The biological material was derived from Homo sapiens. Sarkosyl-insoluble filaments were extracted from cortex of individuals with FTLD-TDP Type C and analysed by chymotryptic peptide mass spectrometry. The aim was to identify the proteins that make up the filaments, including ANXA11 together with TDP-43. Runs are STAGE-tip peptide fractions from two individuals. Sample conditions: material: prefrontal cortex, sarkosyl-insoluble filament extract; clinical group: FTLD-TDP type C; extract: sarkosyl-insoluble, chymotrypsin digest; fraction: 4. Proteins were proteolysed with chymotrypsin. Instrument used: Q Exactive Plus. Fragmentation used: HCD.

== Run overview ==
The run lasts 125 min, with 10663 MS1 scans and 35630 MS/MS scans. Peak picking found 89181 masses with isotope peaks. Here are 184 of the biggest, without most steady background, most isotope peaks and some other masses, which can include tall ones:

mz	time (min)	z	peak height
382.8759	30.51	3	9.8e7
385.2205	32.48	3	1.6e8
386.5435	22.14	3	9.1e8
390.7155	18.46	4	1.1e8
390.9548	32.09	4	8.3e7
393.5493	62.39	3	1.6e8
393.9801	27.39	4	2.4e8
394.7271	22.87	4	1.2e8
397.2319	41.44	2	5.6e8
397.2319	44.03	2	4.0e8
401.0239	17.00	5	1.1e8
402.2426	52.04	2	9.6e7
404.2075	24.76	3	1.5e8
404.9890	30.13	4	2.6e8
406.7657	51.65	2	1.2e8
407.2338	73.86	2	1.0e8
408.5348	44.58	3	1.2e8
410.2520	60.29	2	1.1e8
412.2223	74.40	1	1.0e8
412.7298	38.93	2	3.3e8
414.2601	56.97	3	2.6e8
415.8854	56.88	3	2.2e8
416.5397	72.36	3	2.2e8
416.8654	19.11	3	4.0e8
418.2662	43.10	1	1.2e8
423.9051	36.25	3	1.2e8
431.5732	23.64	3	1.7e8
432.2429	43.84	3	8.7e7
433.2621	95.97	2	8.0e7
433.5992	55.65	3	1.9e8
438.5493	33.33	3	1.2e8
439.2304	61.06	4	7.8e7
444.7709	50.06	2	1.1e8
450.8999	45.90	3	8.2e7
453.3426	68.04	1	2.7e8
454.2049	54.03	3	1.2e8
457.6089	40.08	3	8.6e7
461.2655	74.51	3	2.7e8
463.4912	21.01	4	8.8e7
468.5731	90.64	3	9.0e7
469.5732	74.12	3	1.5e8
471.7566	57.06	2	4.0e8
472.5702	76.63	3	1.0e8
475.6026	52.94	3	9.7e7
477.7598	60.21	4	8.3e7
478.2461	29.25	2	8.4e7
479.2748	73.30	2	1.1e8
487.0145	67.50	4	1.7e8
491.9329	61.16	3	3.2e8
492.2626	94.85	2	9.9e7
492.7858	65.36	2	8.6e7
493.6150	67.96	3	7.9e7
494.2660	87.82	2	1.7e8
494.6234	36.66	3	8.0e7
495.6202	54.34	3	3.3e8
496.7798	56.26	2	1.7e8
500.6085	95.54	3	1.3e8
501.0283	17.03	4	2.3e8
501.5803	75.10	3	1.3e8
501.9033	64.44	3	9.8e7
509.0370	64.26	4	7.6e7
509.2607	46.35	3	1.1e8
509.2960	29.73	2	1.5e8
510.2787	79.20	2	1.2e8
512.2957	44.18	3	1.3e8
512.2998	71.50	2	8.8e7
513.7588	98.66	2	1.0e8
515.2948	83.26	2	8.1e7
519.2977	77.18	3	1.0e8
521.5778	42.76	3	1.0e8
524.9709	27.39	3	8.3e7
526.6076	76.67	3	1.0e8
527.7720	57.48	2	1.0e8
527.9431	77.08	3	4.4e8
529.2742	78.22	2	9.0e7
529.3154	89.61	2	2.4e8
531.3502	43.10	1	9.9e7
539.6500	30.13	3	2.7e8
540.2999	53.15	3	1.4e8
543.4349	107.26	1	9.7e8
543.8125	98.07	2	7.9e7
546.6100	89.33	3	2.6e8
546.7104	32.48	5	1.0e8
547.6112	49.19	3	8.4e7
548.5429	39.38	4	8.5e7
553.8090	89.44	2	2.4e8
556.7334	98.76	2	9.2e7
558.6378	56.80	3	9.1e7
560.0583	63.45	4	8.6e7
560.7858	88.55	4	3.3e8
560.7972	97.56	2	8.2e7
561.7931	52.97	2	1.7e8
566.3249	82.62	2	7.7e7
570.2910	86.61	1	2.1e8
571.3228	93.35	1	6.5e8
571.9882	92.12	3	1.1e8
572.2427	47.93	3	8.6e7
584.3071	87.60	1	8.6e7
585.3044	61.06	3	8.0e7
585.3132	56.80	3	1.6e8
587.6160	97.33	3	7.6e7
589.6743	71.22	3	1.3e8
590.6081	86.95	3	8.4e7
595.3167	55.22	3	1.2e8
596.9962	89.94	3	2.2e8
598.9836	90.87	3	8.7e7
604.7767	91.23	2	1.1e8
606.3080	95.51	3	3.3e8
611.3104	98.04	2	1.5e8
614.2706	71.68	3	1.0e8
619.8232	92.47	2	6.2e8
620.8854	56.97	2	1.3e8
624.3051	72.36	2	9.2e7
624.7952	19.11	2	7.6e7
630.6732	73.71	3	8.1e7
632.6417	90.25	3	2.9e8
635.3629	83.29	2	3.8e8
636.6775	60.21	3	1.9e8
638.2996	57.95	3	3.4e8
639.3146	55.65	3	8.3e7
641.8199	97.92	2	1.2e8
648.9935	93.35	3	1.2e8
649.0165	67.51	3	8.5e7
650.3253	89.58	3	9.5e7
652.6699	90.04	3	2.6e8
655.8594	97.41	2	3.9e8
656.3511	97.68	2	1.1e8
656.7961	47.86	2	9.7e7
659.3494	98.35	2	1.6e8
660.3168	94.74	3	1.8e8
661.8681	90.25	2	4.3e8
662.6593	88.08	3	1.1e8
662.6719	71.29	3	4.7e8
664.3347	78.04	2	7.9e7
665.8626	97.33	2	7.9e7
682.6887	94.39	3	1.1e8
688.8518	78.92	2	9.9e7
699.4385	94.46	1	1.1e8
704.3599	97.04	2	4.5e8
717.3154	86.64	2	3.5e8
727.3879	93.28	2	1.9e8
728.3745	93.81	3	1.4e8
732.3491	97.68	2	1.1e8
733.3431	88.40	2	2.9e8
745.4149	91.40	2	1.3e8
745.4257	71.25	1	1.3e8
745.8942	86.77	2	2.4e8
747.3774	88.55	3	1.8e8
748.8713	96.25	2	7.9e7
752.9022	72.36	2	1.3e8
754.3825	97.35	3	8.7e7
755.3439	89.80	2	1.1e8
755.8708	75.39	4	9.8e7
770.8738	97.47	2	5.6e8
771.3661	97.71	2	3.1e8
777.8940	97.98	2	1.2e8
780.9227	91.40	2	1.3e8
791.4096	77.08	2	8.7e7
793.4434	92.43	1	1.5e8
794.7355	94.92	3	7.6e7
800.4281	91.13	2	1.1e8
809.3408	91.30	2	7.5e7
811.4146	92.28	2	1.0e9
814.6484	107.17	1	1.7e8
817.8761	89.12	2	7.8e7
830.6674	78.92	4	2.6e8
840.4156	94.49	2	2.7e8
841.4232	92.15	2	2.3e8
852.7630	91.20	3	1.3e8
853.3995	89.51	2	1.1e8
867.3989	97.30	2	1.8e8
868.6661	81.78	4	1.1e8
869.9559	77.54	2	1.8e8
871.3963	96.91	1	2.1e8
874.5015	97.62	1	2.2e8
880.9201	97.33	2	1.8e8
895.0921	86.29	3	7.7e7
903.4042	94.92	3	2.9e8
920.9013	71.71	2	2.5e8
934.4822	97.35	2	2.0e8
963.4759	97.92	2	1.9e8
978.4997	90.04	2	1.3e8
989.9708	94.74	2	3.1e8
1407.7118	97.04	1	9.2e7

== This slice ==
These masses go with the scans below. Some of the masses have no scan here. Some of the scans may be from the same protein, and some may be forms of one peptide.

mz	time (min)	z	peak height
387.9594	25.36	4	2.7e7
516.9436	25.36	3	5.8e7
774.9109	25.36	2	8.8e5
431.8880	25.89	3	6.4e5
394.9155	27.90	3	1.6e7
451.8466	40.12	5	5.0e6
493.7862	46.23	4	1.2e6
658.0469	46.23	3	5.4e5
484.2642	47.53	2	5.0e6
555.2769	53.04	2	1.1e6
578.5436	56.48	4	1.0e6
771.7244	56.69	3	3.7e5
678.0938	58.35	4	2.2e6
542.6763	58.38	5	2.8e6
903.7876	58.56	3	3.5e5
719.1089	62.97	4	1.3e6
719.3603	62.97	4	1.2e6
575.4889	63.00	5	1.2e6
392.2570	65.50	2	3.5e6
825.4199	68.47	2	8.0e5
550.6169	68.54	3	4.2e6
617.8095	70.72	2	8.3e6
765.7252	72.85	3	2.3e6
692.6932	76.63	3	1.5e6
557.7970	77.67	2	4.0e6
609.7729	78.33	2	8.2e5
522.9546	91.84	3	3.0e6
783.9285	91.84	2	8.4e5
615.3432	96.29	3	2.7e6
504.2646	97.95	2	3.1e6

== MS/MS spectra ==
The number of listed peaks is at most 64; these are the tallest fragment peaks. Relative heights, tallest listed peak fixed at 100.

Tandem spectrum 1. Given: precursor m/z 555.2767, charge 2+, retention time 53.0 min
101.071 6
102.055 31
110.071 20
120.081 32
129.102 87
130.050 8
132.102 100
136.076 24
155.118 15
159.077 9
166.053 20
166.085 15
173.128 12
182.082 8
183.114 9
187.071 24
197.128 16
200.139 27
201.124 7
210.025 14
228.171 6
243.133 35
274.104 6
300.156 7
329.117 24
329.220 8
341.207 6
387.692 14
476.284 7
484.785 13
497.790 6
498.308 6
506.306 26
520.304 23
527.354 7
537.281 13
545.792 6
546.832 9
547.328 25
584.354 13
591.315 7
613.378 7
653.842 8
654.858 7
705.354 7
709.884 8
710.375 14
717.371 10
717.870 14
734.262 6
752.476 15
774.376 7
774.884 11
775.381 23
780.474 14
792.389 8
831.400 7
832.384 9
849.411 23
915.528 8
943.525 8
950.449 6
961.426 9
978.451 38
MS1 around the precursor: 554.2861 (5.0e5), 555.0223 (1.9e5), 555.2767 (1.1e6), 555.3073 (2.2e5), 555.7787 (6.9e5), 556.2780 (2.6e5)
Likeliest peptide: KVTFDNSGEL
Probability: 0.99
Source protein: Endonuclease domain-containing 1 protein (ENDOD1, O94919)
Fragment annotation: 132.10 [y1] | 978.45 [b9] | 243.13 [y2-H2O] | 120.08 [immonium F] | 102.06 [immonium E] | 849.41 [b8] | 387.69 [b7-H2O²⁺] | 832.38 [b8-NH3] | 961.43 [b9-NH3] | 329.22 [b3] | 792.39 [b7] | 705.35 [b6] | 774.38 [b7-H2O] | 831.40 [b8-H2O] | 476.28 [b4] | 300.16 [y3-H2O] | 591.32 [b5] | 228.17 [b2] | 274.10 [int(SGE)]

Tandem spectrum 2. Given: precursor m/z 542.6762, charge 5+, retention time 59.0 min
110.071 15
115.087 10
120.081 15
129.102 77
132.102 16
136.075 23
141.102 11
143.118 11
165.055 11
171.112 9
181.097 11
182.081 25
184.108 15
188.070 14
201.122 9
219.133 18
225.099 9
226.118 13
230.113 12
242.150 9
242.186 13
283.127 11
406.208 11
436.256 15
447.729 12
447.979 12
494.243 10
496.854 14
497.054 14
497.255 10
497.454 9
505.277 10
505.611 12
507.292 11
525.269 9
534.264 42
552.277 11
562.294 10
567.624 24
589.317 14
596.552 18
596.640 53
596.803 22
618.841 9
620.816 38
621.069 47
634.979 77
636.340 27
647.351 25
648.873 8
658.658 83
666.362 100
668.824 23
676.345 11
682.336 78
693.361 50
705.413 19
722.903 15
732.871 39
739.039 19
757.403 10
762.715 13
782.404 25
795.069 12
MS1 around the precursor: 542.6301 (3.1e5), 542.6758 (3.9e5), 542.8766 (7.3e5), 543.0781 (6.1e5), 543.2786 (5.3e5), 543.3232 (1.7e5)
Likeliest peptide: AGTPPAGLAADSHVKIC(+57.02)QRAEGAERF
Probability: 0.99
Source protein: Endonuclease domain-containing 1 protein (ENDOD1, O94919)
Fragment annotation: 658.66 [y17³⁺] | 682.34 [y18³⁺] | 634.98 [y16³⁺] | 596.64 [y15³⁺] | 534.26 [b7-H2O] | 732.87 [y12²⁺] | 782.40 [y13²⁺] | 647.35 [b8-H2O] | 567.62 [y14³⁺] | 668.82 [y11²⁺] | 739.04 [y20³⁺] | 120.08 [immonium F] | 110.07 [immonium H] | 436.26 [int(PPAGL)] | 496.85 [y23⁵⁺] | 497.05 [y23⁵⁺+i] | 762.72 [y21³⁺] | 242.19 [int(KI)] | 226.12 [y3²⁺] | 230.11 [b3] | 795.07 [y22³⁺] | 507.29 [int(PPAGLA)] | 552.28 [b7] | 143.12 [int(GL-CO)] | 406.21 [b5-H2O] | 497.26 [y23⁵⁺+2i] | 242.15 [int(AGL)] | 497.45 [y23⁵⁺+3i] | 171.11 [int(GL)] | 225.10 [int(SH)]

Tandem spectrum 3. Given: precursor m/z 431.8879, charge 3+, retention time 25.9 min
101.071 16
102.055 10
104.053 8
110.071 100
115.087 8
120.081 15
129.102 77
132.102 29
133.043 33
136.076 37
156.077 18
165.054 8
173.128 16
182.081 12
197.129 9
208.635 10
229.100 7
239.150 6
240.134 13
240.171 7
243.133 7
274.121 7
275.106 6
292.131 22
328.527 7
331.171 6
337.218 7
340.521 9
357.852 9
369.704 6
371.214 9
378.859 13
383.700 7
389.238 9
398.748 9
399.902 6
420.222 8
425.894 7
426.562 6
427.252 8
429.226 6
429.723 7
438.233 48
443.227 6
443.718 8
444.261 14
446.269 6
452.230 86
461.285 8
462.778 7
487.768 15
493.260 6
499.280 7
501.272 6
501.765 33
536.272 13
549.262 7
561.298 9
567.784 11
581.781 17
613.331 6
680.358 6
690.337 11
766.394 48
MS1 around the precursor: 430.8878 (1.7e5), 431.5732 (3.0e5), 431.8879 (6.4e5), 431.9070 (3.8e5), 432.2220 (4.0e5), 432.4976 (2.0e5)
Likeliest peptide: SRSIQGHHVC(+57.02)L
Probability: 0.99
Source protein: AP-3 complex subunit delta-1 (AP3D1, O14617)
Fragment annotation: 110.07 [immonium H] | 452.23 [b8²⁺] | 766.39 [b7] | 501.77 [b9²⁺] | 133.04 [immonium C(cam)] | 132.10 [y1] | 292.13 [y2] | 581.78 [b10²⁺] | 101.07 [immonium Q] | 444.26 [b4] | 443.72 [b8-NH3²⁺] | 383.70 [b7²⁺] | 274.12 [y2-H2O] | 443.23 [b8-H2O²⁺] | 331.17 [b3]

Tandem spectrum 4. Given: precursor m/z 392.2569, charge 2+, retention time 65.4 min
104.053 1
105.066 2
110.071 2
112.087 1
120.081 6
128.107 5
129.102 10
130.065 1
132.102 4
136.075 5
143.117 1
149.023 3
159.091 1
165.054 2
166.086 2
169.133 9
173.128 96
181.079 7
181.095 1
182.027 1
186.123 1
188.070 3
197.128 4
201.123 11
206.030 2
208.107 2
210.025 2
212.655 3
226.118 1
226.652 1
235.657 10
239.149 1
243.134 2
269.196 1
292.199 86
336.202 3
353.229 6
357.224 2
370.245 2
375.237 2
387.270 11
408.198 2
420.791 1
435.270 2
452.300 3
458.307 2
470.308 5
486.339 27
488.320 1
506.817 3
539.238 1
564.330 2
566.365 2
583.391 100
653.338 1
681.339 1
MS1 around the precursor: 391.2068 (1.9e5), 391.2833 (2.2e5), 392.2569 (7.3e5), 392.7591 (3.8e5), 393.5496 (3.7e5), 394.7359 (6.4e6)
Likeliest peptide: SIPVRVL
Probability: 0.98
Source protein: Endonuclease domain-containing 1 protein (ENDOD1, O94919)
Fragment annotation: 583.39 [y5] | 173.13 [a2] | 292.20 [y5²⁺] | 486.34 [y4] | 387.27 [y3] | 201.12 [b2] | 169.13 [int(PV-CO)] | 353.23 [int(PVR)] | 132.10 [y1] | 197.13 [int(PV)] | 452.30 [int(PVRV)] | 370.25 [y3-NH3] | 566.37 [y5-NH3] | 112.09 [immonium R-NH3]

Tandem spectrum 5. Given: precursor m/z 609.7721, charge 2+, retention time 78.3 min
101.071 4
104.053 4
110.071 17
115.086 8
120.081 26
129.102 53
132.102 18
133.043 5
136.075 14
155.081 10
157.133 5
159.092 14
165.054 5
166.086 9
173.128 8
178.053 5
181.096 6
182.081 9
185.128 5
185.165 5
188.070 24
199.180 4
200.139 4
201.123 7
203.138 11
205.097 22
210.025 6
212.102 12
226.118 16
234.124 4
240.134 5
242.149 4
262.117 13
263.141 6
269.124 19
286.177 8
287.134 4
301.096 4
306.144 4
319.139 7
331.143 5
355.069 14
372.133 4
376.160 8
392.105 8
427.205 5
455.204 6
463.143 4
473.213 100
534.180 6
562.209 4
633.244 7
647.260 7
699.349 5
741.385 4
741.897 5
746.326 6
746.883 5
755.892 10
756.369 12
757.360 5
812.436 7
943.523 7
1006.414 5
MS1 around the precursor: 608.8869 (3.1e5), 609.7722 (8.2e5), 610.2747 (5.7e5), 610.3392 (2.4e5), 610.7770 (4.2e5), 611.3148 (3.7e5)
Likeliest peptide: LAAC(+57.02)C(+57.02)AVPGGGW
Probability: 0.99
Source protein: Endonuclease domain-containing 1 protein (ENDOD1, O94919)
Fragment annotation: 473.21 [y5] | 205.10 [y1] | 269.12 [int(PGGG)] | 159.09 [immonium W] | 262.12 [y2] | 212.10 [int(PGG)] | 392.11 [int(AC(+57.02)C(+57.02))] | 376.16 [y4] | 319.14 [y3] | 647.26 [b6] | 746.33 [b7] | 185.13 [b2] | 133.04 [immonium C(cam)] | 331.14 [int(C(+57.02)AV)] | 157.13 [a2] | 463.14 [int(AAC(+57.02)C(+57.02))]

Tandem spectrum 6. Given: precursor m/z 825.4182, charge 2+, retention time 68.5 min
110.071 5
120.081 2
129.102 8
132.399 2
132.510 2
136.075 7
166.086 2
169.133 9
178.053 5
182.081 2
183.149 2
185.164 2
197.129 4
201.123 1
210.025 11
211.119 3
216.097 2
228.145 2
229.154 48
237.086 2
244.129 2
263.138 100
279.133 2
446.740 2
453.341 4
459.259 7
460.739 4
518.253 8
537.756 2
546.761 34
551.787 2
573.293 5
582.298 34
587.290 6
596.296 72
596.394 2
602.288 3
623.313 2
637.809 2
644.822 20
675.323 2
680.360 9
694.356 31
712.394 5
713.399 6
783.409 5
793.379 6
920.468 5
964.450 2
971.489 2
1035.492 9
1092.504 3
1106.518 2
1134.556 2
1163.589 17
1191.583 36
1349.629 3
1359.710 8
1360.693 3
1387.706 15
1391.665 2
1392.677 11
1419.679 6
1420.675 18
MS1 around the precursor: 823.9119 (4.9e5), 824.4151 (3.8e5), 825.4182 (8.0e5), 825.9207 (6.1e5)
Likeliest peptide: ARPQGSSVHDGVPVPF
Probability: 0.99
Source protein: AP-3 complex subunit delta-1 (AP3D1, O14617)
Fragment annotation: 263.14 [y2] | 596.30 [b12²⁺] | 1191.58 [b12] | 546.76 [b11²⁺] | 694.36 [b14²⁺] | 644.82 [b13²⁺] | 1163.59 [a12] | 1387.71 [b14] | 169.13 [int(VP-CO)] | 1035.49 [b10] | 1359.71 [a14] | 518.25 [b10²⁺] | 459.26 [y4] | 587.29 [b12-H2O²⁺] | 110.07 [immonium H] | 783.41 [b8] | 920.47 [b9] | 197.13 [int(VP)] | 460.74 [b9²⁺] | 211.12 [b2-NH3] | 228.15 [b2] | 120.08 [immonium F] | 166.09 [y1] | 537.76 [b11-H2O²⁺]

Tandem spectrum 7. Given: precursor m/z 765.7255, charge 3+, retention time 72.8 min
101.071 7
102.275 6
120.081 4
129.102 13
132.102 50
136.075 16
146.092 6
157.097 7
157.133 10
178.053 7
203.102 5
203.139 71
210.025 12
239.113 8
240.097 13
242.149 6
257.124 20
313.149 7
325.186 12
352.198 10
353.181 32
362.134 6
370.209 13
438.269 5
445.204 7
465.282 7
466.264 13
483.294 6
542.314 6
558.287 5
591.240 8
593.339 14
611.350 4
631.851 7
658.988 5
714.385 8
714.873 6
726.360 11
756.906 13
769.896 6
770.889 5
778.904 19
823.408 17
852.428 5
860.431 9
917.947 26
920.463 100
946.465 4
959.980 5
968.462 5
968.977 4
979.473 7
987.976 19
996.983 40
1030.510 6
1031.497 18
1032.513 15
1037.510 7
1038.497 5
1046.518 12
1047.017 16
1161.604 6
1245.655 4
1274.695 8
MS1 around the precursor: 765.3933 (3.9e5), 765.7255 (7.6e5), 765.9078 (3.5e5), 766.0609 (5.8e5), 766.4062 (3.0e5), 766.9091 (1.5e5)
Likeliest peptide: TTNQIRKDLSSPSQYDTGVAL isolated at M+1
Probability: 0.99
Source protein: AP-3 complex subunit delta-1 (AP3D1, O14617)
Fragment annotation: 203.14 [y2] | 132.10 [y1] | 996.98 [b18²⁺] | 917.95 [b16²⁺] | 778.90 [b14²⁺] | 987.98 [b18-H2O²⁺] | 136.08 [immonium Y] | 1047.02 [b19²⁺+i] | 1046.52 [b19²⁺] | 860.43 [b15²⁺] | 591.24 [int(PSQYD)] | 714.39 [b6] | 445.20 [b4] | 101.07 [immonium Q] | 1037.51 [b19-H2O²⁺] | 313.15 [int(PSQ)] | 714.87 [b13²⁺] | 769.90 [b14-H2O²⁺] | 558.29 [b5] | 203.10 [b2]

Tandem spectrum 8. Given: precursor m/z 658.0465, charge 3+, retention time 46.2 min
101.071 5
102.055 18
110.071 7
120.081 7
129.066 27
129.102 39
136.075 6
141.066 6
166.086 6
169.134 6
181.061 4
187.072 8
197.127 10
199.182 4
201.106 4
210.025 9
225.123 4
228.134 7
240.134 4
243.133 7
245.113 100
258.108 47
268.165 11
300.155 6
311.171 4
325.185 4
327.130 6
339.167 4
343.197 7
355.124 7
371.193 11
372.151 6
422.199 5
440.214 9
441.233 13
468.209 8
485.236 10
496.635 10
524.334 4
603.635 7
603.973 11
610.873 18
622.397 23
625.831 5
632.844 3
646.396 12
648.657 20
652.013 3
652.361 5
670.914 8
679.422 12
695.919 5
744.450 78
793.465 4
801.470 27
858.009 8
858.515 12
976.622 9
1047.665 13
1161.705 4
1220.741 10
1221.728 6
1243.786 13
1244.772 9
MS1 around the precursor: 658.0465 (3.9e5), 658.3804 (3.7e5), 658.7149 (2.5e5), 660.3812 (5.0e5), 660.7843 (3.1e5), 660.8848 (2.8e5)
Likeliest peptide: AGELNPVAPKAQKKVPVPE
Probability: 0.99
Source protein: AP-3 complex subunit delta-1 (AP3D1, O14617)
Fragment annotation: 245.11 [y2] | 744.45 [y14²⁺] | 258.11 [b3] | 801.47 [y15²⁺] | 129.07 [b2] | 610.87 [y11²⁺] | 102.06 [immonium E] | 441.23 [y4] | 646.40 [y12²⁺] | 858.52 [y16²⁺+i] | 371.19 [b4] | 268.17 [int(PVA)] | 1220.74 [y11] | 485.24 [b5] | 197.13 [int(PV)] | 858.01 [y16²⁺] | 187.07 [int(GE)] | 468.21 [b5-NH3] | 343.20 [a4] | 228.13 [int(LN)] | 243.13 [int(EL)] | 300.16 [int(GEL)] | 169.13 [int(PV-CO)] | 695.92 [y13²⁺] | 101.07 [a2] | 311.17 [int(NPV)] | 325.19 [int(LNP)] | 225.12 [int(EL-H2O)]

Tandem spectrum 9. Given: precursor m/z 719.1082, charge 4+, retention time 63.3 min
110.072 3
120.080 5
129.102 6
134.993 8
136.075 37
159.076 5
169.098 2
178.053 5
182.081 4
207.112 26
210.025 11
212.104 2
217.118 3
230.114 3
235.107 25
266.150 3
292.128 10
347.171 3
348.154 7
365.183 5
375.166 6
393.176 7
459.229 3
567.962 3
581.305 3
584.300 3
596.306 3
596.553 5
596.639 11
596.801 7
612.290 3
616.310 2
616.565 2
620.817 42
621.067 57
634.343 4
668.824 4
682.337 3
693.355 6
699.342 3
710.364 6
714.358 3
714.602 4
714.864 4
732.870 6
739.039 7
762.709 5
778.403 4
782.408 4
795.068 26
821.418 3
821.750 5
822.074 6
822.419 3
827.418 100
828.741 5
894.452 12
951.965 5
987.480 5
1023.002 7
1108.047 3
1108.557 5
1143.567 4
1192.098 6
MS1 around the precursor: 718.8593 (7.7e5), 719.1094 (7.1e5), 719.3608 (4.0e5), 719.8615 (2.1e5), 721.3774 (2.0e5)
Likeliest peptide: YAGTPPAGLAADSHVKIC(+57.02)QRAEGAERF isolated at M+1
Probability: 0.99
Source protein: Endonuclease domain-containing 1 protein (ENDOD1, O94919)
Fragment annotation: 827.42 [y23³⁺] | 136.08 [immonium Y] | 207.11 [a2] | 795.07 [y22³⁺] | 235.11 [b2] | 894.45 [y15²⁺] | 596.64 [y15³⁺] | 292.13 [b3] | 393.18 [b4] | 739.04 [y20³⁺] | 1023.00 [y18²⁺] | 375.17 [b4-H2O] | 732.87 [y12²⁺] | 1192.10 [y22²⁺] | 951.97 [y16²⁺] | 365.18 [a4] | 120.08 [immonium F] | 987.48 [y17²⁺] | 159.08 [int(GT)] | 762.71 [y21³⁺] | 1108.56 [y20²⁺+i] | 668.82 [y11²⁺] | 782.41 [y13²⁺] | 1143.57 [y21²⁺] | 714.60 [p-NH3⁴⁺] | 266.15 [int(PPA)] | 1108.05 [y20²⁺] | 682.34 [y18³⁺] | 110.07 [immonium H] | 714.36 [p-H2O⁴⁺] | 459.23 [y8-H2O²⁺] | 230.11 [int(AGT)] | 212.10 [int(AGT-H2O)] | 169.10 [int(PA)]

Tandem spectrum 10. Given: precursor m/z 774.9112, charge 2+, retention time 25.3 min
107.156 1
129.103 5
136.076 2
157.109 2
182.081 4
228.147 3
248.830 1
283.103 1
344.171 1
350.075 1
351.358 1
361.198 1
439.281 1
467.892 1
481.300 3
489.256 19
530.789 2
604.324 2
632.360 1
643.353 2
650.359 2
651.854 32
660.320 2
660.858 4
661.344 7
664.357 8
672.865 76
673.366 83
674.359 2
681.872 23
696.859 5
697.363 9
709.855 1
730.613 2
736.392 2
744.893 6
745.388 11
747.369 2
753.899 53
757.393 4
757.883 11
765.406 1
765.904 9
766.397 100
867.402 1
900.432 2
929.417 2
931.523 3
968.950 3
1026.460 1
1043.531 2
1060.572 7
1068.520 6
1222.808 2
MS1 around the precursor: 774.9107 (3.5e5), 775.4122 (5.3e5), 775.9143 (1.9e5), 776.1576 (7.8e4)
Likeliest peptide: RAPRPAPGGAEQRW
Probability: 0.99
Source protein: Endonuclease domain-containing 1 protein (ENDOD1, O94919)
Fragment annotation: 766.40 [p-NH3²⁺] | 673.37 [b13²⁺+i] | 672.87 [b13²⁺] | 489.26 [y3] | 765.90 [p-H2O²⁺] | 697.36 [y13²⁺+i] | 664.36 [b13-NH3²⁺] | 1060.57 [b11] | 661.34 [y12²⁺] | 1068.52 [y10] | 696.86 [y13²⁺] | 481.30 [b4] | 931.52 [b10] | 228.15 [b2] | 1043.53 [b11-NH3] | 530.79 [b11²⁺] | 900.43 [y8] | 632.36 [b6-NH3] | 361.20 [y2] | 344.17 [y2-NH3]

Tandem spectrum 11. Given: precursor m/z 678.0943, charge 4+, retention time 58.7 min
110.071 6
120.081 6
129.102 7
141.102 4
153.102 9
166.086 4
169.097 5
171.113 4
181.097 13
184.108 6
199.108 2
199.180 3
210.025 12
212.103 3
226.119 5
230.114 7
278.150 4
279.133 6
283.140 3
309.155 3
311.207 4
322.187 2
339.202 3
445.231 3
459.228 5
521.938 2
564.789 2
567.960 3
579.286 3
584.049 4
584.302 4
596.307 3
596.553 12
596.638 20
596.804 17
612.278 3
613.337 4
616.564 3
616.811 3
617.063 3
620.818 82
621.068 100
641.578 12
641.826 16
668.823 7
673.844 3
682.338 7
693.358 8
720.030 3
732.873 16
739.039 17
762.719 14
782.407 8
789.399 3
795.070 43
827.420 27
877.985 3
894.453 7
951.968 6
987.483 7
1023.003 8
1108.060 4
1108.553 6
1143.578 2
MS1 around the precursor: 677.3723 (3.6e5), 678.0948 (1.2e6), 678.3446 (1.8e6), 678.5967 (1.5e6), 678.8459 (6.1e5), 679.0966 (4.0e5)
The same neutral mass as scan 2, at another charge and at about the same time. The peaks in common include that scan's y11²⁺, y12²⁺, y13²⁺, y15³⁺, y18³⁺, y20³⁺, y21³⁺ and y22³⁺.
Likeliest peptide: AGTPPAGLAADSHVKIC(+57.02)QRAEGAERF
Probability: 0.99
Source protein: Endonuclease domain-containing 1 protein (ENDOD1, O94919)
Fragment annotation: 621.07 [y23⁴⁺+i] | 620.82 [y23⁴⁺] | 795.07 [y22³⁺] | 827.42 [y23³⁺] | 596.64 [y15³⁺] | 739.04 [y20³⁺] | 732.87 [y12²⁺] | 762.72 [y21³⁺] | 782.41 [y13²⁺] | 1023.00 [y18²⁺] | 682.34 [y18³⁺] | 894.45 [y15²⁺] | 230.11 [b3] | 987.48 [y17²⁺] | 668.82 [y11²⁺] | 110.07 [immonium H] | 120.08 [immonium F] | 951.97 [y16²⁺] | 1108.55 [y20²⁺+i] | 459.23 [y8-H2O²⁺] | 226.12 [y3²⁺] | 166.09 [y1] | 1108.06 [y20²⁺] | 309.16 [b4-H2O] | 720.03 [y19³⁺] | 339.20 [int(PAGL)] | 673.84 [p-NH3⁴⁺] | 212.10 [b3-H2O] | 579.29 [y5] | 612.28 [y10²⁺] | 521.94 [y13³⁺] | 322.19 [y2] | 1143.58 [y21²⁺]

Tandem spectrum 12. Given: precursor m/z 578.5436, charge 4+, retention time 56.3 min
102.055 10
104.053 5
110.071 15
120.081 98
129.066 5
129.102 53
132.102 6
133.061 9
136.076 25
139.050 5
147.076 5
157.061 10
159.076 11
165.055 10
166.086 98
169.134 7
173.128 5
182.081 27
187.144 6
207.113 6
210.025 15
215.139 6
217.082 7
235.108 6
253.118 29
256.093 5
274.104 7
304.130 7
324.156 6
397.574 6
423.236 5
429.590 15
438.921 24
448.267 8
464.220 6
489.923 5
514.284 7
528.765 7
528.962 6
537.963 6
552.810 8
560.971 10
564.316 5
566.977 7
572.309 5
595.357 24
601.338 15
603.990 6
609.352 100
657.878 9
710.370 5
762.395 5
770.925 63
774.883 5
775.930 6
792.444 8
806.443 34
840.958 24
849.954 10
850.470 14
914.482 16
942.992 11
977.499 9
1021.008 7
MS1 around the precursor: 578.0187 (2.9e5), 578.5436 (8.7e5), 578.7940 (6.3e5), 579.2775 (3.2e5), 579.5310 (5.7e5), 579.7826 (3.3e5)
Likeliest peptide: SSTRSKRSTLLPPEASEGSSSF
Probability: 0.90
Source protein: Endonuclease domain-containing 1 protein (ENDOD1, O94919)
Fragment annotation: 609.35 [b11²⁺] | 120.08 [immonium F] | 166.09 [y1] | 770.93 [b14²⁺] | 806.44 [b15²⁺] | 253.12 [y2] | 438.92 [b12³⁺] | 840.96 [b16-H2O²⁺] | 914.48 [b17²⁺] | 942.99 [b18²⁺] | 159.08 [int(AS)] | 157.06 [b2-H2O] | 102.06 [immonium E] | 849.95 [b16²⁺] | 657.88 [b12²⁺] | 977.50 [b19-H2O²⁺] | 552.81 [b10²⁺] | 514.28 [b14³⁺] | 217.08 [int(SE)] | 566.98 [b16³⁺] | 274.10 [int(SEG)] | 215.14 [int(TL)] | 537.96 [b15³⁺] | 187.14 [int(TL-CO)] | 324.16 [int(PPE)] | 235.11 [y2-H2O] | 147.08 [a2] | 256.09 [int(SEG-H2O)]

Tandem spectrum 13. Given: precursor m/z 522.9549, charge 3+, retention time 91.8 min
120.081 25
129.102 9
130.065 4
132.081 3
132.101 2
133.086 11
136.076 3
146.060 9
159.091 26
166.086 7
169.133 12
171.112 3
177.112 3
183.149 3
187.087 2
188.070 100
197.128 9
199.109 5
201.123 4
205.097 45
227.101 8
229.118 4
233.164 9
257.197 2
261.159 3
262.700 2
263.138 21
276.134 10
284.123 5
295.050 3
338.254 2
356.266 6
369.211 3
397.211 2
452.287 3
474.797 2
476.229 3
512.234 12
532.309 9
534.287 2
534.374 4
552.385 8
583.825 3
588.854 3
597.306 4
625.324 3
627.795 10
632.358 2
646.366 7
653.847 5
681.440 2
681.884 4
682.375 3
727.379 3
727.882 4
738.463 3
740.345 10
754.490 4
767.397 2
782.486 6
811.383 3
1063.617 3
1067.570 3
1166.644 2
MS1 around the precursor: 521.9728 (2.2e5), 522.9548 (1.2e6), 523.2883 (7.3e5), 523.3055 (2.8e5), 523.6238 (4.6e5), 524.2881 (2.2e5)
Likeliest peptide: KKVPVPEGLDLDAW
Probability: 0.99
Source protein: AP-3 complex subunit delta-1 (AP3D1, O14617)
Fragment annotation: 205.10 [y1] | 159.09 [immonium W] | 512.23 [int(PEGLD)] | 276.13 [y2] | 129.10 [b2²⁺] | 532.31 [b10²⁺] | 552.39 [b5] | 646.37 [b12²⁺] | 356.27 [b3] | 284.12 [int(PEG)] | 681.88 [b13²⁺] | 534.37 [b5-H2O] | 1063.62 [b10] | 588.85 [b11²⁺] | 257.20 [b2] | 474.80 [b9²⁺] | 338.25 [b3-H2O] | 187.09 [y1-H2O]

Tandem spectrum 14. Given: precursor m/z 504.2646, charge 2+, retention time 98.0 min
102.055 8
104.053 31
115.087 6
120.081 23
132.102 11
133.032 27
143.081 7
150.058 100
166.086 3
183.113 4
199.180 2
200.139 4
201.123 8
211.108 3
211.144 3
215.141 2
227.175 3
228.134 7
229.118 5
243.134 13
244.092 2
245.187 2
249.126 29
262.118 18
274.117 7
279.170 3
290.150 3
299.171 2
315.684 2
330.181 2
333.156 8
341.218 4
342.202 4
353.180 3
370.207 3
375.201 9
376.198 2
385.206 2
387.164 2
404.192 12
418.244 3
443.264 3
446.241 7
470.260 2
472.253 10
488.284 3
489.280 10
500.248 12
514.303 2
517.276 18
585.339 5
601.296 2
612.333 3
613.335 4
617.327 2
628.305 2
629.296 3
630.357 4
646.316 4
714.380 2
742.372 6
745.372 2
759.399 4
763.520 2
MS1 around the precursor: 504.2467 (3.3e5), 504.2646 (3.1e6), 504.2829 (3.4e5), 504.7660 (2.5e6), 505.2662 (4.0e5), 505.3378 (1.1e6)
Likeliest peptide: AAFNIIEVM
Probability: 0.99
Source protein: AP-3 complex subunit delta-1 (AP3D1, O14617)
Fragment annotation: 150.06 [y1] | 104.05 [immonium M] | 249.13 [y2] | 120.08 [immonium F] | 517.28 [b5] | 262.12 [int(FN)] | 243.13 [int(IE)] | 500.25 [b5-NH3] | 404.19 [b4] | 489.28 [a5] | 375.20 [int(FNI)] | 333.16 [int(AFN)] | 102.06 [immonium E] | 201.12 [int(EV-CO)] | 228.13 [int(NI)] | 446.24 [int(AFNI)] | 143.08 [b2] | 115.09 [a2] | 742.37 [b7-NH3] | 229.12 [int(EV)] | 341.22 [int(NII)] | 630.36 [b6] | 759.40 [b7] | 342.20 [int(IEV)] | 200.14 [int(NI-CO)] | 613.34 [b6-NH3] | 211.11 [int(EV-H2O)] | 290.15 [b3] | 488.28 [int(FNII)] | 227.18 [int(II)] | 470.26 [int(NIIE)] | 376.20 [a4] | 199.18 [int(II-CO)] | 387.16 [b4-NH3]

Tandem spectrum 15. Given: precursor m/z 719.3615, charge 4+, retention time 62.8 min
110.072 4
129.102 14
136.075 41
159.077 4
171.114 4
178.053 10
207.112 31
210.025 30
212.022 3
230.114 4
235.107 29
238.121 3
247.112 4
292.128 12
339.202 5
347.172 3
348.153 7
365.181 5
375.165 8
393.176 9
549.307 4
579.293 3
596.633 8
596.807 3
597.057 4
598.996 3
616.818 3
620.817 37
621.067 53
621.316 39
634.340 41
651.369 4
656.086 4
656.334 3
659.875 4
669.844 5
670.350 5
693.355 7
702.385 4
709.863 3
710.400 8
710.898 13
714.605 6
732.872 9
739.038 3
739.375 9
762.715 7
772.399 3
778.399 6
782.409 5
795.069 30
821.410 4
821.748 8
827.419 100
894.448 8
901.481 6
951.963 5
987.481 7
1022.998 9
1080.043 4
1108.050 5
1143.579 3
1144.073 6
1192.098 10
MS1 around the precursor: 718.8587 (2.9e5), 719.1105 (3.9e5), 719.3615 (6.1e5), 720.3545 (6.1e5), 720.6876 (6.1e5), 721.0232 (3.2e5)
Likeliest peptide: YAGTPPAGLAADSHVKIC(+57.02)QRAEGAERF isolated at M+2
Probability: 0.99
Source protein: Endonuclease domain-containing 1 protein (ENDOD1, O94919)
Fragment annotation: 827.42 [y23³⁺] | 136.08 [immonium Y] | 207.11 [a2] | 795.07 [y22³⁺] | 235.11 [b2] | 292.13 [b3] | 1192.10 [y22²⁺] | 739.38 [y20³⁺+i] | 732.87 [y12²⁺] | 1023.00 [y18²⁺] | 393.18 [b4] | 894.45 [y15²⁺] | 375.17 [b4-H2O] | 596.63 [y15³⁺] | 762.72 [y21³⁺] | 987.48 [y17²⁺] | 714.61 [p-NH3⁴⁺] | 1144.07 [y21²⁺+i] | 951.96 [y16²⁺] | 365.18 [a4] | 782.41 [y13²⁺] | 339.20 [int(PAGL)] | 1108.05 [y20²⁺] | 159.08 [int(GT)] | 110.07 [immonium H] | 171.11 [int(GL)] | 230.11 [int(AGT)] | 579.29 [y5] | 739.04 [y20³⁺] | 1143.58 [y21²⁺]

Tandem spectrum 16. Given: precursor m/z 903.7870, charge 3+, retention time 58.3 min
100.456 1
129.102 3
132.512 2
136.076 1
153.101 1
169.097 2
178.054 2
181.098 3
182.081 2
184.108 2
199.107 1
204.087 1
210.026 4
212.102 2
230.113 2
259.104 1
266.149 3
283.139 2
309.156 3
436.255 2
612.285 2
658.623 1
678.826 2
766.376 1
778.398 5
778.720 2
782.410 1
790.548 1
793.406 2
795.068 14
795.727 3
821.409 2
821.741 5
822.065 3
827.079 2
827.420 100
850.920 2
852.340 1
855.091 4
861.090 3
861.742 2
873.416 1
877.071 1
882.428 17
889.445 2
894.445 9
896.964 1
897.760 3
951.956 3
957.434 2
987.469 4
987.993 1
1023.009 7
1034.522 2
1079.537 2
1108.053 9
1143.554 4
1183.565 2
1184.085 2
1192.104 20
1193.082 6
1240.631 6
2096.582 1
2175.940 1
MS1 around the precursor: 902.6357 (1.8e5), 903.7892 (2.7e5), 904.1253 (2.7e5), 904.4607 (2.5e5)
Same neutral mass as scan 11, at another charge and at about the same time. The peaks in common include that scan's y13²⁺, y15²⁺, y16²⁺, y17²⁺, y18²⁺, y20²⁺, y21²⁺ and y23³⁺.
Likeliest peptide: AGTPPAGLAADSHVKIC(+57.02)QRAEGAERF
Probability: 0.90
Source protein: Endonuclease domain-containing 1 protein (ENDOD1, O94919)
Fragment annotation: 827.42 [y23³⁺] | 1192.10 [y22²⁺] | 1108.05 [y20²⁺] | 894.45 [y15²⁺] | 1023.01 [y18²⁺] | 1240.63 [y23²⁺] | 987.47 [y17²⁺] | 1143.55 [y21²⁺] | 951.96 [y16²⁺] | 266.15 [int(PPA)] | 309.16 [b4-H2O] | 1079.54 [y19²⁺] | 230.11 [b3] | 212.10 [b3-H2O] | 1183.57 [y22-NH3²⁺] | 612.29 [y10²⁺] | 436.26 [int(PPAGL)] | 850.92 [y14²⁺] | 782.41 [y13²⁺]

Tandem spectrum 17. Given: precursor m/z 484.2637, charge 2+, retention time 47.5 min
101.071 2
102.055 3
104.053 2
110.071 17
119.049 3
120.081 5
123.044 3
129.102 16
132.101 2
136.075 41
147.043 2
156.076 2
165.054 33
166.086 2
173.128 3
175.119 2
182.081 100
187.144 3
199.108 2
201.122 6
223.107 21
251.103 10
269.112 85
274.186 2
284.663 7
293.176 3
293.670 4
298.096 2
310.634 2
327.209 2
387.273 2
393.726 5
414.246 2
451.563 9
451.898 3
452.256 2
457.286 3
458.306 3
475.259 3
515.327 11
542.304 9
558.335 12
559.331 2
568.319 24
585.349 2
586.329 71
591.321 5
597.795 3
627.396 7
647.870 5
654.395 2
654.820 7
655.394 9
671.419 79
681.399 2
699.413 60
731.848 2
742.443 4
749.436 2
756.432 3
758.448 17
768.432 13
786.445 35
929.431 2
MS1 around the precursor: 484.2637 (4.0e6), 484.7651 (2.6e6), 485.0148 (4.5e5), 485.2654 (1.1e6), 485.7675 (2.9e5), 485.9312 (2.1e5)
Likeliest peptide: RLGSATISY
Probability: 0.90
Source protein: Endonuclease domain-containing 1 protein (ENDOD1, O94919)
Fragment annotation: 182.08 [y1] | 269.11 [y2] | 671.42 [a7] | 586.33 [b6] | 699.41 [b7] | 136.08 [immonium Y] | 786.45 [b8] | 568.32 [b6-H2O] | 758.45 [a8] | 768.43 [b8-H2O] | 558.34 [a6] | 251.10 [y2-H2O] | 284.66 [b6-H2O²⁺] | 201.12 [int(IS)] | 393.73 [b8²⁺] | 293.67 [b6²⁺] | 173.13 [int(IS-CO)] | 475.26 [p-H2O²⁺] | 327.21 [b3] | 681.40 [b7-H2O] | 414.25 [b4]

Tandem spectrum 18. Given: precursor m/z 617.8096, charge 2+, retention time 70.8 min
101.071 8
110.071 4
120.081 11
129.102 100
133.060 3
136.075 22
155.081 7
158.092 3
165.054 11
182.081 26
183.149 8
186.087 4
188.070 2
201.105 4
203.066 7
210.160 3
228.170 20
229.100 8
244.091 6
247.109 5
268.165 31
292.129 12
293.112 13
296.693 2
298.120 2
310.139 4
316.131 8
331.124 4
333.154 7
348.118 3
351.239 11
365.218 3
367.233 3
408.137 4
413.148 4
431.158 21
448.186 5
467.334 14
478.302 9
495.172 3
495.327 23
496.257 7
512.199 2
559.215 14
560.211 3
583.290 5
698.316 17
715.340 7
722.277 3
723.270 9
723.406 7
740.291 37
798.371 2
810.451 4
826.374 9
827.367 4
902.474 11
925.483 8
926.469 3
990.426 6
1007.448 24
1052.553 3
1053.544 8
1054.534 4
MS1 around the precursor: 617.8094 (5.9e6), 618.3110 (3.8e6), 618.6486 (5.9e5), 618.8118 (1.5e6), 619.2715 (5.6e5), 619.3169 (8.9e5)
Likeliest peptide: KVPGLPMSDQY
Probability: 0.99
Source protein: AP-3 complex subunit delta-1 (AP3D1, O14617)
Fragment annotation: 740.29 [y6] | 268.17 [int(PGL)] | 182.08 [y1] | 1007.45 [y9] | 495.33 [b5] | 136.08 [immonium Y] | 431.16 [int(PMSD)] | 228.17 [b2] | 467.33 [a5] | 559.22 [int(PMSDQ)] | 293.11 [y2-NH3] | 292.13 [y2-H2O] | 478.30 [b5-NH3] | 723.27 [y6-NH3] | 1053.54 [b10] | 101.07 [immonium Q] | 925.48 [b9] | 316.13 [int(PMS)] | 496.26 [int(PGLPM)] | 990.43 [y9-NH3] | 583.29 [int(PGLPMS)] | 810.45 [b8] | 310.14 [y2] | 331.12 [int(SDQ)] | 408.14 [y3-NH3] | 210.16 [b2-H2O] | 495.17 [y4-NH3] | 367.23 [int(VPGL)] | 722.28 [y6-H2O] | 365.22 [b4-NH3] | 512.20 [y4] | 296.69 [b6²⁺] | 298.12 [int(PMS-H2O)]

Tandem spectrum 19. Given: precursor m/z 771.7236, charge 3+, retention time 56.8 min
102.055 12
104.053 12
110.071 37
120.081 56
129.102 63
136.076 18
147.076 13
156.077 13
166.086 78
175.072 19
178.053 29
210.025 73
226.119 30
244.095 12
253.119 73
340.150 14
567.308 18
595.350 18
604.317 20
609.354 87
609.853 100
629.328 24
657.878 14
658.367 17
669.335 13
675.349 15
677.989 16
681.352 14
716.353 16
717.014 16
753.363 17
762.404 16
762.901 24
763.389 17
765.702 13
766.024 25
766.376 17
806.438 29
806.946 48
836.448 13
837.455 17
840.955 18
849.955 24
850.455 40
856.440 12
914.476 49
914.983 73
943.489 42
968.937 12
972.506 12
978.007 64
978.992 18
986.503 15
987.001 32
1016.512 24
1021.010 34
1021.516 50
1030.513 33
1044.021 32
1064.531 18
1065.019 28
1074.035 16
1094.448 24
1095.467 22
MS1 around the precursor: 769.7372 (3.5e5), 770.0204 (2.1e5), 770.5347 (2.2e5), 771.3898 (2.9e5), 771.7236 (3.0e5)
Likeliest peptide: SSTRSKRSTLLPPEASEGSSSF isolated at M+2
Probability: 0.90
Source protein: Endonuclease domain-containing 1 protein (ENDOD1, O94919)
Fragment annotation: 609.85 [b11²⁺+i] | 609.35 [b11²⁺] | 166.09 [y1] | 253.12 [y2] | 914.98 [b17²⁺+i] | 978.01 [b19-NH3²⁺] | 120.08 [immonium F] | 1021.52 [b20-NH3²⁺] | 914.48 [b17²⁺] | 806.95 [b15²⁺+i] | 850.46 [b16²⁺+i] | 1021.01 [b20-H2O²⁺] | 987.00 [b19²⁺+i] | 806.44 [b15²⁺] | 1065.02 [b21-NH3²⁺] | 849.96 [b16²⁺] | 762.90 [b14-NH3²⁺+i] | 629.33 [b6-H2O] | 1094.45 [y11] | 175.07 [b2] | 1064.53 [b21-H2O²⁺] | 840.96 [b16-H2O²⁺] | 762.40 [b14-NH3²⁺] | 986.50 [b19²⁺] | 340.15 [y3] | 657.88 [b12²⁺] | 147.08 [a2] | 102.06 [immonium E]

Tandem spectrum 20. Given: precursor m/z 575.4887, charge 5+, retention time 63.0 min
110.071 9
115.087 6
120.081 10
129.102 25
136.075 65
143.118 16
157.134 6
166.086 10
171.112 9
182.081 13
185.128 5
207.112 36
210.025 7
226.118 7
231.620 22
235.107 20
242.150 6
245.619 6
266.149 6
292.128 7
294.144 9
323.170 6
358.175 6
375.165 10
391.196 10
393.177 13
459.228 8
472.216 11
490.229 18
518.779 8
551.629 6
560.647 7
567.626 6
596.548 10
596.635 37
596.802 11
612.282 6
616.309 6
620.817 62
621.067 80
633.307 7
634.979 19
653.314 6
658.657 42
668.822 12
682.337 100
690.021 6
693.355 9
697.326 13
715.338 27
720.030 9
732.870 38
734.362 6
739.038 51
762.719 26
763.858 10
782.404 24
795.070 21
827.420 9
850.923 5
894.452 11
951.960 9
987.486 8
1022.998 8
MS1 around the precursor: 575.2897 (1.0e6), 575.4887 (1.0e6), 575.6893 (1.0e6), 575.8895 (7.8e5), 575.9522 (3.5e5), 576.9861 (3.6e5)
Likeliest peptide: YAGTPPAGLAADSHVKIC(+57.02)QRAEGAERF isolated at M+1
Probability: 0.99
Source protein: Endonuclease domain-containing 1 protein (ENDOD1, O94919)
Fragment annotation: 682.34 [y18³⁺] | 136.08 [immonium Y] | 739.04 [y20³⁺] | 658.66 [y17³⁺] | 732.87 [y12²⁺] | 596.64 [y15³⁺] | 207.11 [a2] | 715.34 [b8] | 762.72 [y21³⁺] | 782.40 [y13²⁺] | 795.07 [y22³⁺] | 235.11 [b2] | 634.98 [y16³⁺] | 490.23 [b5] | 143.12 [int(GL-CO)] | 697.33 [b8-H2O] | 393.18 [b4] | 668.82 [y11²⁺] | 894.45 [y15²⁺] | 472.22 [b5-H2O] | 375.17 [b4-H2O] | 120.08 [immonium F] | 166.09 [y1] | 951.96 [y16²⁺] | 110.07 [immonium H] | 171.11 [int(GL)] | 827.42 [y23³⁺] | 720.03 [y19³⁺] | 1023.00 [y18²⁺] | 459.23 [y8-H2O²⁺] | 987.49 [y17²⁺] | 292.13 [b3] | 226.12 [y3²⁺] | 612.28 [y10²⁺] | 567.63 [y14³⁺] | 157.13 [int(LA-CO)] | 242.15 [int(AGL)] | 266.15 [int(PPA)] | 323.17 [int(PPAG)] | 185.13 [int(LA)]

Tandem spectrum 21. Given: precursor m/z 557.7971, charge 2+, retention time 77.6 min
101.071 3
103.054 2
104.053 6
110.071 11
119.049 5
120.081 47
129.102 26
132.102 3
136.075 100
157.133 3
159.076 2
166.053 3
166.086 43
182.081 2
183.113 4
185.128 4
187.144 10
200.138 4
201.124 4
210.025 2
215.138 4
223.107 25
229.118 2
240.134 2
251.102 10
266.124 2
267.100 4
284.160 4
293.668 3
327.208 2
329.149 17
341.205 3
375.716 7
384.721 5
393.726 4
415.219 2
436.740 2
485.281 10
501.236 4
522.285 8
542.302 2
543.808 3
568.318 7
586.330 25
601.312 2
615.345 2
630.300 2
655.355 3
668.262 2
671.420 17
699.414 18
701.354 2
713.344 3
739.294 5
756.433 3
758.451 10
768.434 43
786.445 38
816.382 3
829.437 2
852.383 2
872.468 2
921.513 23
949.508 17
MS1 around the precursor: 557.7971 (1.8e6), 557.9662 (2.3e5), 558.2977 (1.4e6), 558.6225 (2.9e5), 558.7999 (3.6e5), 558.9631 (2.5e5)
Against scan 17, this peptide measures about 147.07 Da heavier. The peaks in common include scan 17's b6, b6²⁺, b7, b8 and b8²⁺. Moved by the same mass: scan 17's y1 to 329.15 (y2 here).
Likeliest peptide: RLGSATISYF
Probability: 0.99
Source protein: Endonuclease domain-containing 1 protein (ENDOD1, O94919)
Fragment annotation: 136.08 [immonium Y] | 120.08 [immonium F] | 166.09 [y1] | 768.43 [b8-H2O] | 786.45 [b8] | 223.11 [int(SY-CO)] | 586.33 [b6] | 921.51 [a9] | 699.41 [b7] | 671.42 [a7] | 949.51 [b9] | 329.15 [y2] | 758.45 [a8] | 187.14 [int(TI-CO)] | 251.10 [int(SY)] | 485.28 [b5] | 568.32 [b6-H2O] | 384.72 [b8-H2O²⁺] | 183.11 [int(IS-H2O)] | 393.73 [b8²⁺] | 201.12 [int(IS)] | 215.14 [int(TI)] | 293.67 [b6²⁺] | 341.21 [b7-H2O²⁺] | 701.35 [y6] | 159.08 [int(SA)]

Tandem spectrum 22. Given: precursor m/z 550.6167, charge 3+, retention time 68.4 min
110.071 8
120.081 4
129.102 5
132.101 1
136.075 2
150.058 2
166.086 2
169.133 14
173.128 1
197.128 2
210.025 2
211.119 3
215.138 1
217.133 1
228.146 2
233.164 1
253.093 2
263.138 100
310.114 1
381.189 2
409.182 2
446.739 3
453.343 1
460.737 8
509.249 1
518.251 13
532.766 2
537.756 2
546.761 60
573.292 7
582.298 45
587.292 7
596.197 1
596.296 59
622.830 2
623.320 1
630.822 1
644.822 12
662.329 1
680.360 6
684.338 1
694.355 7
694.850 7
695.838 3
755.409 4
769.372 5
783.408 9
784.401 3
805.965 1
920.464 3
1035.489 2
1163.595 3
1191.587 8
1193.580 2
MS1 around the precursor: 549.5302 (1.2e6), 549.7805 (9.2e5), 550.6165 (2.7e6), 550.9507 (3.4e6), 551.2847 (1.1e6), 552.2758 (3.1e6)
The same neutral mass as scan 6, in a different charge state and at about the same time. Recurring here: that scan's b10²⁺, b11²⁺, b12, b12²⁺, b13²⁺, b14²⁺, y1 and y2.
Likeliest peptide: ARPQGSSVHDGVPVPF
Probability: 0.99
Source protein: AP-3 complex subunit delta-1 (AP3D1, O14617)
Fragment annotation: 263.14 [y2] | 546.76 [b11²⁺] | 596.30 [b12²⁺] | 169.13 [int(VP-CO)] | 518.25 [b10²⁺] | 644.82 [b13²⁺] | 783.41 [b8] | 110.07 [immonium H] | 460.74 [b9²⁺] | 1191.59 [b12] | 694.36 [b14²⁺] | 587.29 [b12-H2O²⁺] | 120.08 [immonium F] | 755.41 [a8] | 1163.60 [a12] | 211.12 [b2-NH3] | 920.46 [b9] | 228.15 [b2] | 537.76 [b11-H2O²⁺] | 166.09 [y1] | 197.13 [int(VP)] | 253.09 [int(HD)] | 409.18 [int(VHDG)] | 1035.49 [b10] | 684.34 [b7] | 509.25 [b10-H2O²⁺] | 310.11 [int(HDG)]

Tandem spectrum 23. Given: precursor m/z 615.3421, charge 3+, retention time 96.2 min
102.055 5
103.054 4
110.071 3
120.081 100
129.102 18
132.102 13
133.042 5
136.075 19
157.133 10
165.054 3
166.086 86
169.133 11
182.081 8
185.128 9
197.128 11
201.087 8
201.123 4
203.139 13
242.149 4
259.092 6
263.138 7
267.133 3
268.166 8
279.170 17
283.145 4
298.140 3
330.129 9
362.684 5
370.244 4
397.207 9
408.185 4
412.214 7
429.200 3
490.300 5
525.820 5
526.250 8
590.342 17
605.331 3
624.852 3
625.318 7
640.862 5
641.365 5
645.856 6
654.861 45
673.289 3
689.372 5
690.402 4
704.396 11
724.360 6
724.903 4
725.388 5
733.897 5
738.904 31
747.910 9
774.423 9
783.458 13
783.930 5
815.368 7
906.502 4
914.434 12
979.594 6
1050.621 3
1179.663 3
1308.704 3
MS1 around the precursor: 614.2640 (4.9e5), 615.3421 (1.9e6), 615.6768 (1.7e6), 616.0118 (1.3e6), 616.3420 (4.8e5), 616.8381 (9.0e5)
Likeliest peptide: KLQAKDVPVAEEVSALF
Probability: 0.99
Source protein: AP-3 complex subunit delta-1 (AP3D1, O14617)
Fragment annotation: 120.08 [immonium F] | 166.09 [y1] | 654.86 [b12²⁺] | 738.90 [b14-H2O²⁺] | 590.34 [b11²⁺] | 279.17 [y2] | 704.40 [b13²⁺] | 197.13 [int(VP)] | 169.13 [int(VP-CO)] | 157.13 [int(AL-CO)] | 397.21 [int(PVAE)] | 747.91 [b14²⁺] | 330.13 [int(AEE)] | 185.13 [int(AL)] | 774.42 [b15-H2O²⁺] | 526.25 [int(PVAEE)] | 268.17 [int(PVA)] | 201.09 [int(AE)] | 625.32 [int(PVAEEV)] | 645.86 [b12-H2O²⁺] | 979.59 [b9] | 259.09 [int(EE)] | 490.30 [b9²⁺] | 102.06 [immonium E] | 525.82 [b10²⁺] | 370.24 [b3] | 242.15 [int(LQ)] | 1050.62 [b10] | 429.20 [int(VAEE)] | 1179.66 [b11] | 1308.70 [b12]

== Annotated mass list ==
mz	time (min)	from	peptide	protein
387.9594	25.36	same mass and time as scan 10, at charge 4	RAPRPAPGGAEQRW	ENDOD1
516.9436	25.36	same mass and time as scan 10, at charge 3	RAPRPAPGGAEQRW	ENDOD1
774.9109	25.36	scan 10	RAPRPAPGGAEQRW	ENDOD1
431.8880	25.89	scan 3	SRSIQGHHVC(+57.02)L	AP3D1
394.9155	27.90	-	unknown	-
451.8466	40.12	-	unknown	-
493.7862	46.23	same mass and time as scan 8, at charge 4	AGELNPVAPKAQKKVPVPE	AP3D1
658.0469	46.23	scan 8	AGELNPVAPKAQKKVPVPE	AP3D1
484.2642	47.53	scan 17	RLGSATISY	ENDOD1
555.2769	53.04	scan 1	KVTFDNSGEL	ENDOD1
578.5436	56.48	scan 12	SSTRSKRSTLLPPEASEGSSSF	ENDOD1
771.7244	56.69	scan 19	SSTRSKRSTLLPPEASEGSSSF isolated at M+2	ENDOD1
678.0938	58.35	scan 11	AGTPPAGLAADSHVKIC(+57.02)QRAEGAERF	ENDOD1
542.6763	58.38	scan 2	AGTPPAGLAADSHVKIC(+57.02)QRAEGAERF	ENDOD1
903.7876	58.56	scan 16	AGTPPAGLAADSHVKIC(+57.02)QRAEGAERF	ENDOD1
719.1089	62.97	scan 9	YAGTPPAGLAADSHVKIC(+57.02)QRAEGAERF isolated at M+1	ENDOD1
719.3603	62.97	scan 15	YAGTPPAGLAADSHVKIC(+57.02)QRAEGAERF isolated at M+2	ENDOD1
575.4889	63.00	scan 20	YAGTPPAGLAADSHVKIC(+57.02)QRAEGAERF isolated at M+1	ENDOD1
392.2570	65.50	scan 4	SIPVRVL	ENDOD1
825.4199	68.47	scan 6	ARPQGSSVHDGVPVPF	AP3D1
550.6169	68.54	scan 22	ARPQGSSVHDGVPVPF	AP3D1
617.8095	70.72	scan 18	KVPGLPMSDQY	AP3D1
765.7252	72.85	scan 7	TTNQIRKDLSSPSQYDTGVAL isolated at M+1	AP3D1
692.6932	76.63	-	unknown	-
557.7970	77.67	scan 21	RLGSATISYF	ENDOD1
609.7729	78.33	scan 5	LAAC(+57.02)C(+57.02)AVPGGGW	ENDOD1
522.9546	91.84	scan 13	KKVPVPEGLDLDAW	AP3D1
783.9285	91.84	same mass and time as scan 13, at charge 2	KKVPVPEGLDLDAW	AP3D1
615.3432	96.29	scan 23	KLQAKDVPVAEEVSALF	AP3D1
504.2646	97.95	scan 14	AAFNIIEVM	AP3D1

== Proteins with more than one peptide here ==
- Scans 1, 2, 4, 5, 9, 10, 11, 12, 15, 16, 17, 19, 20 and 21: 9 peptides of Endonuclease domain-containing 1 protein (ENDOD1, O94919). These scans cover residues 39-65, 82-95, 221-232, 306-327, 378-387, 428-434 and 491-500 of its 500 residues.
- Scans 3, 6, 7, 8, 13, 14, 18, 22 and 23: 8 peptides of AP-3 complex subunit delta-1 (AP3D1, O14617). These scans cover residues 75-83, 112-132, 584-626, 714-724, 977-992 and 1108-1118 of its 1153 residues.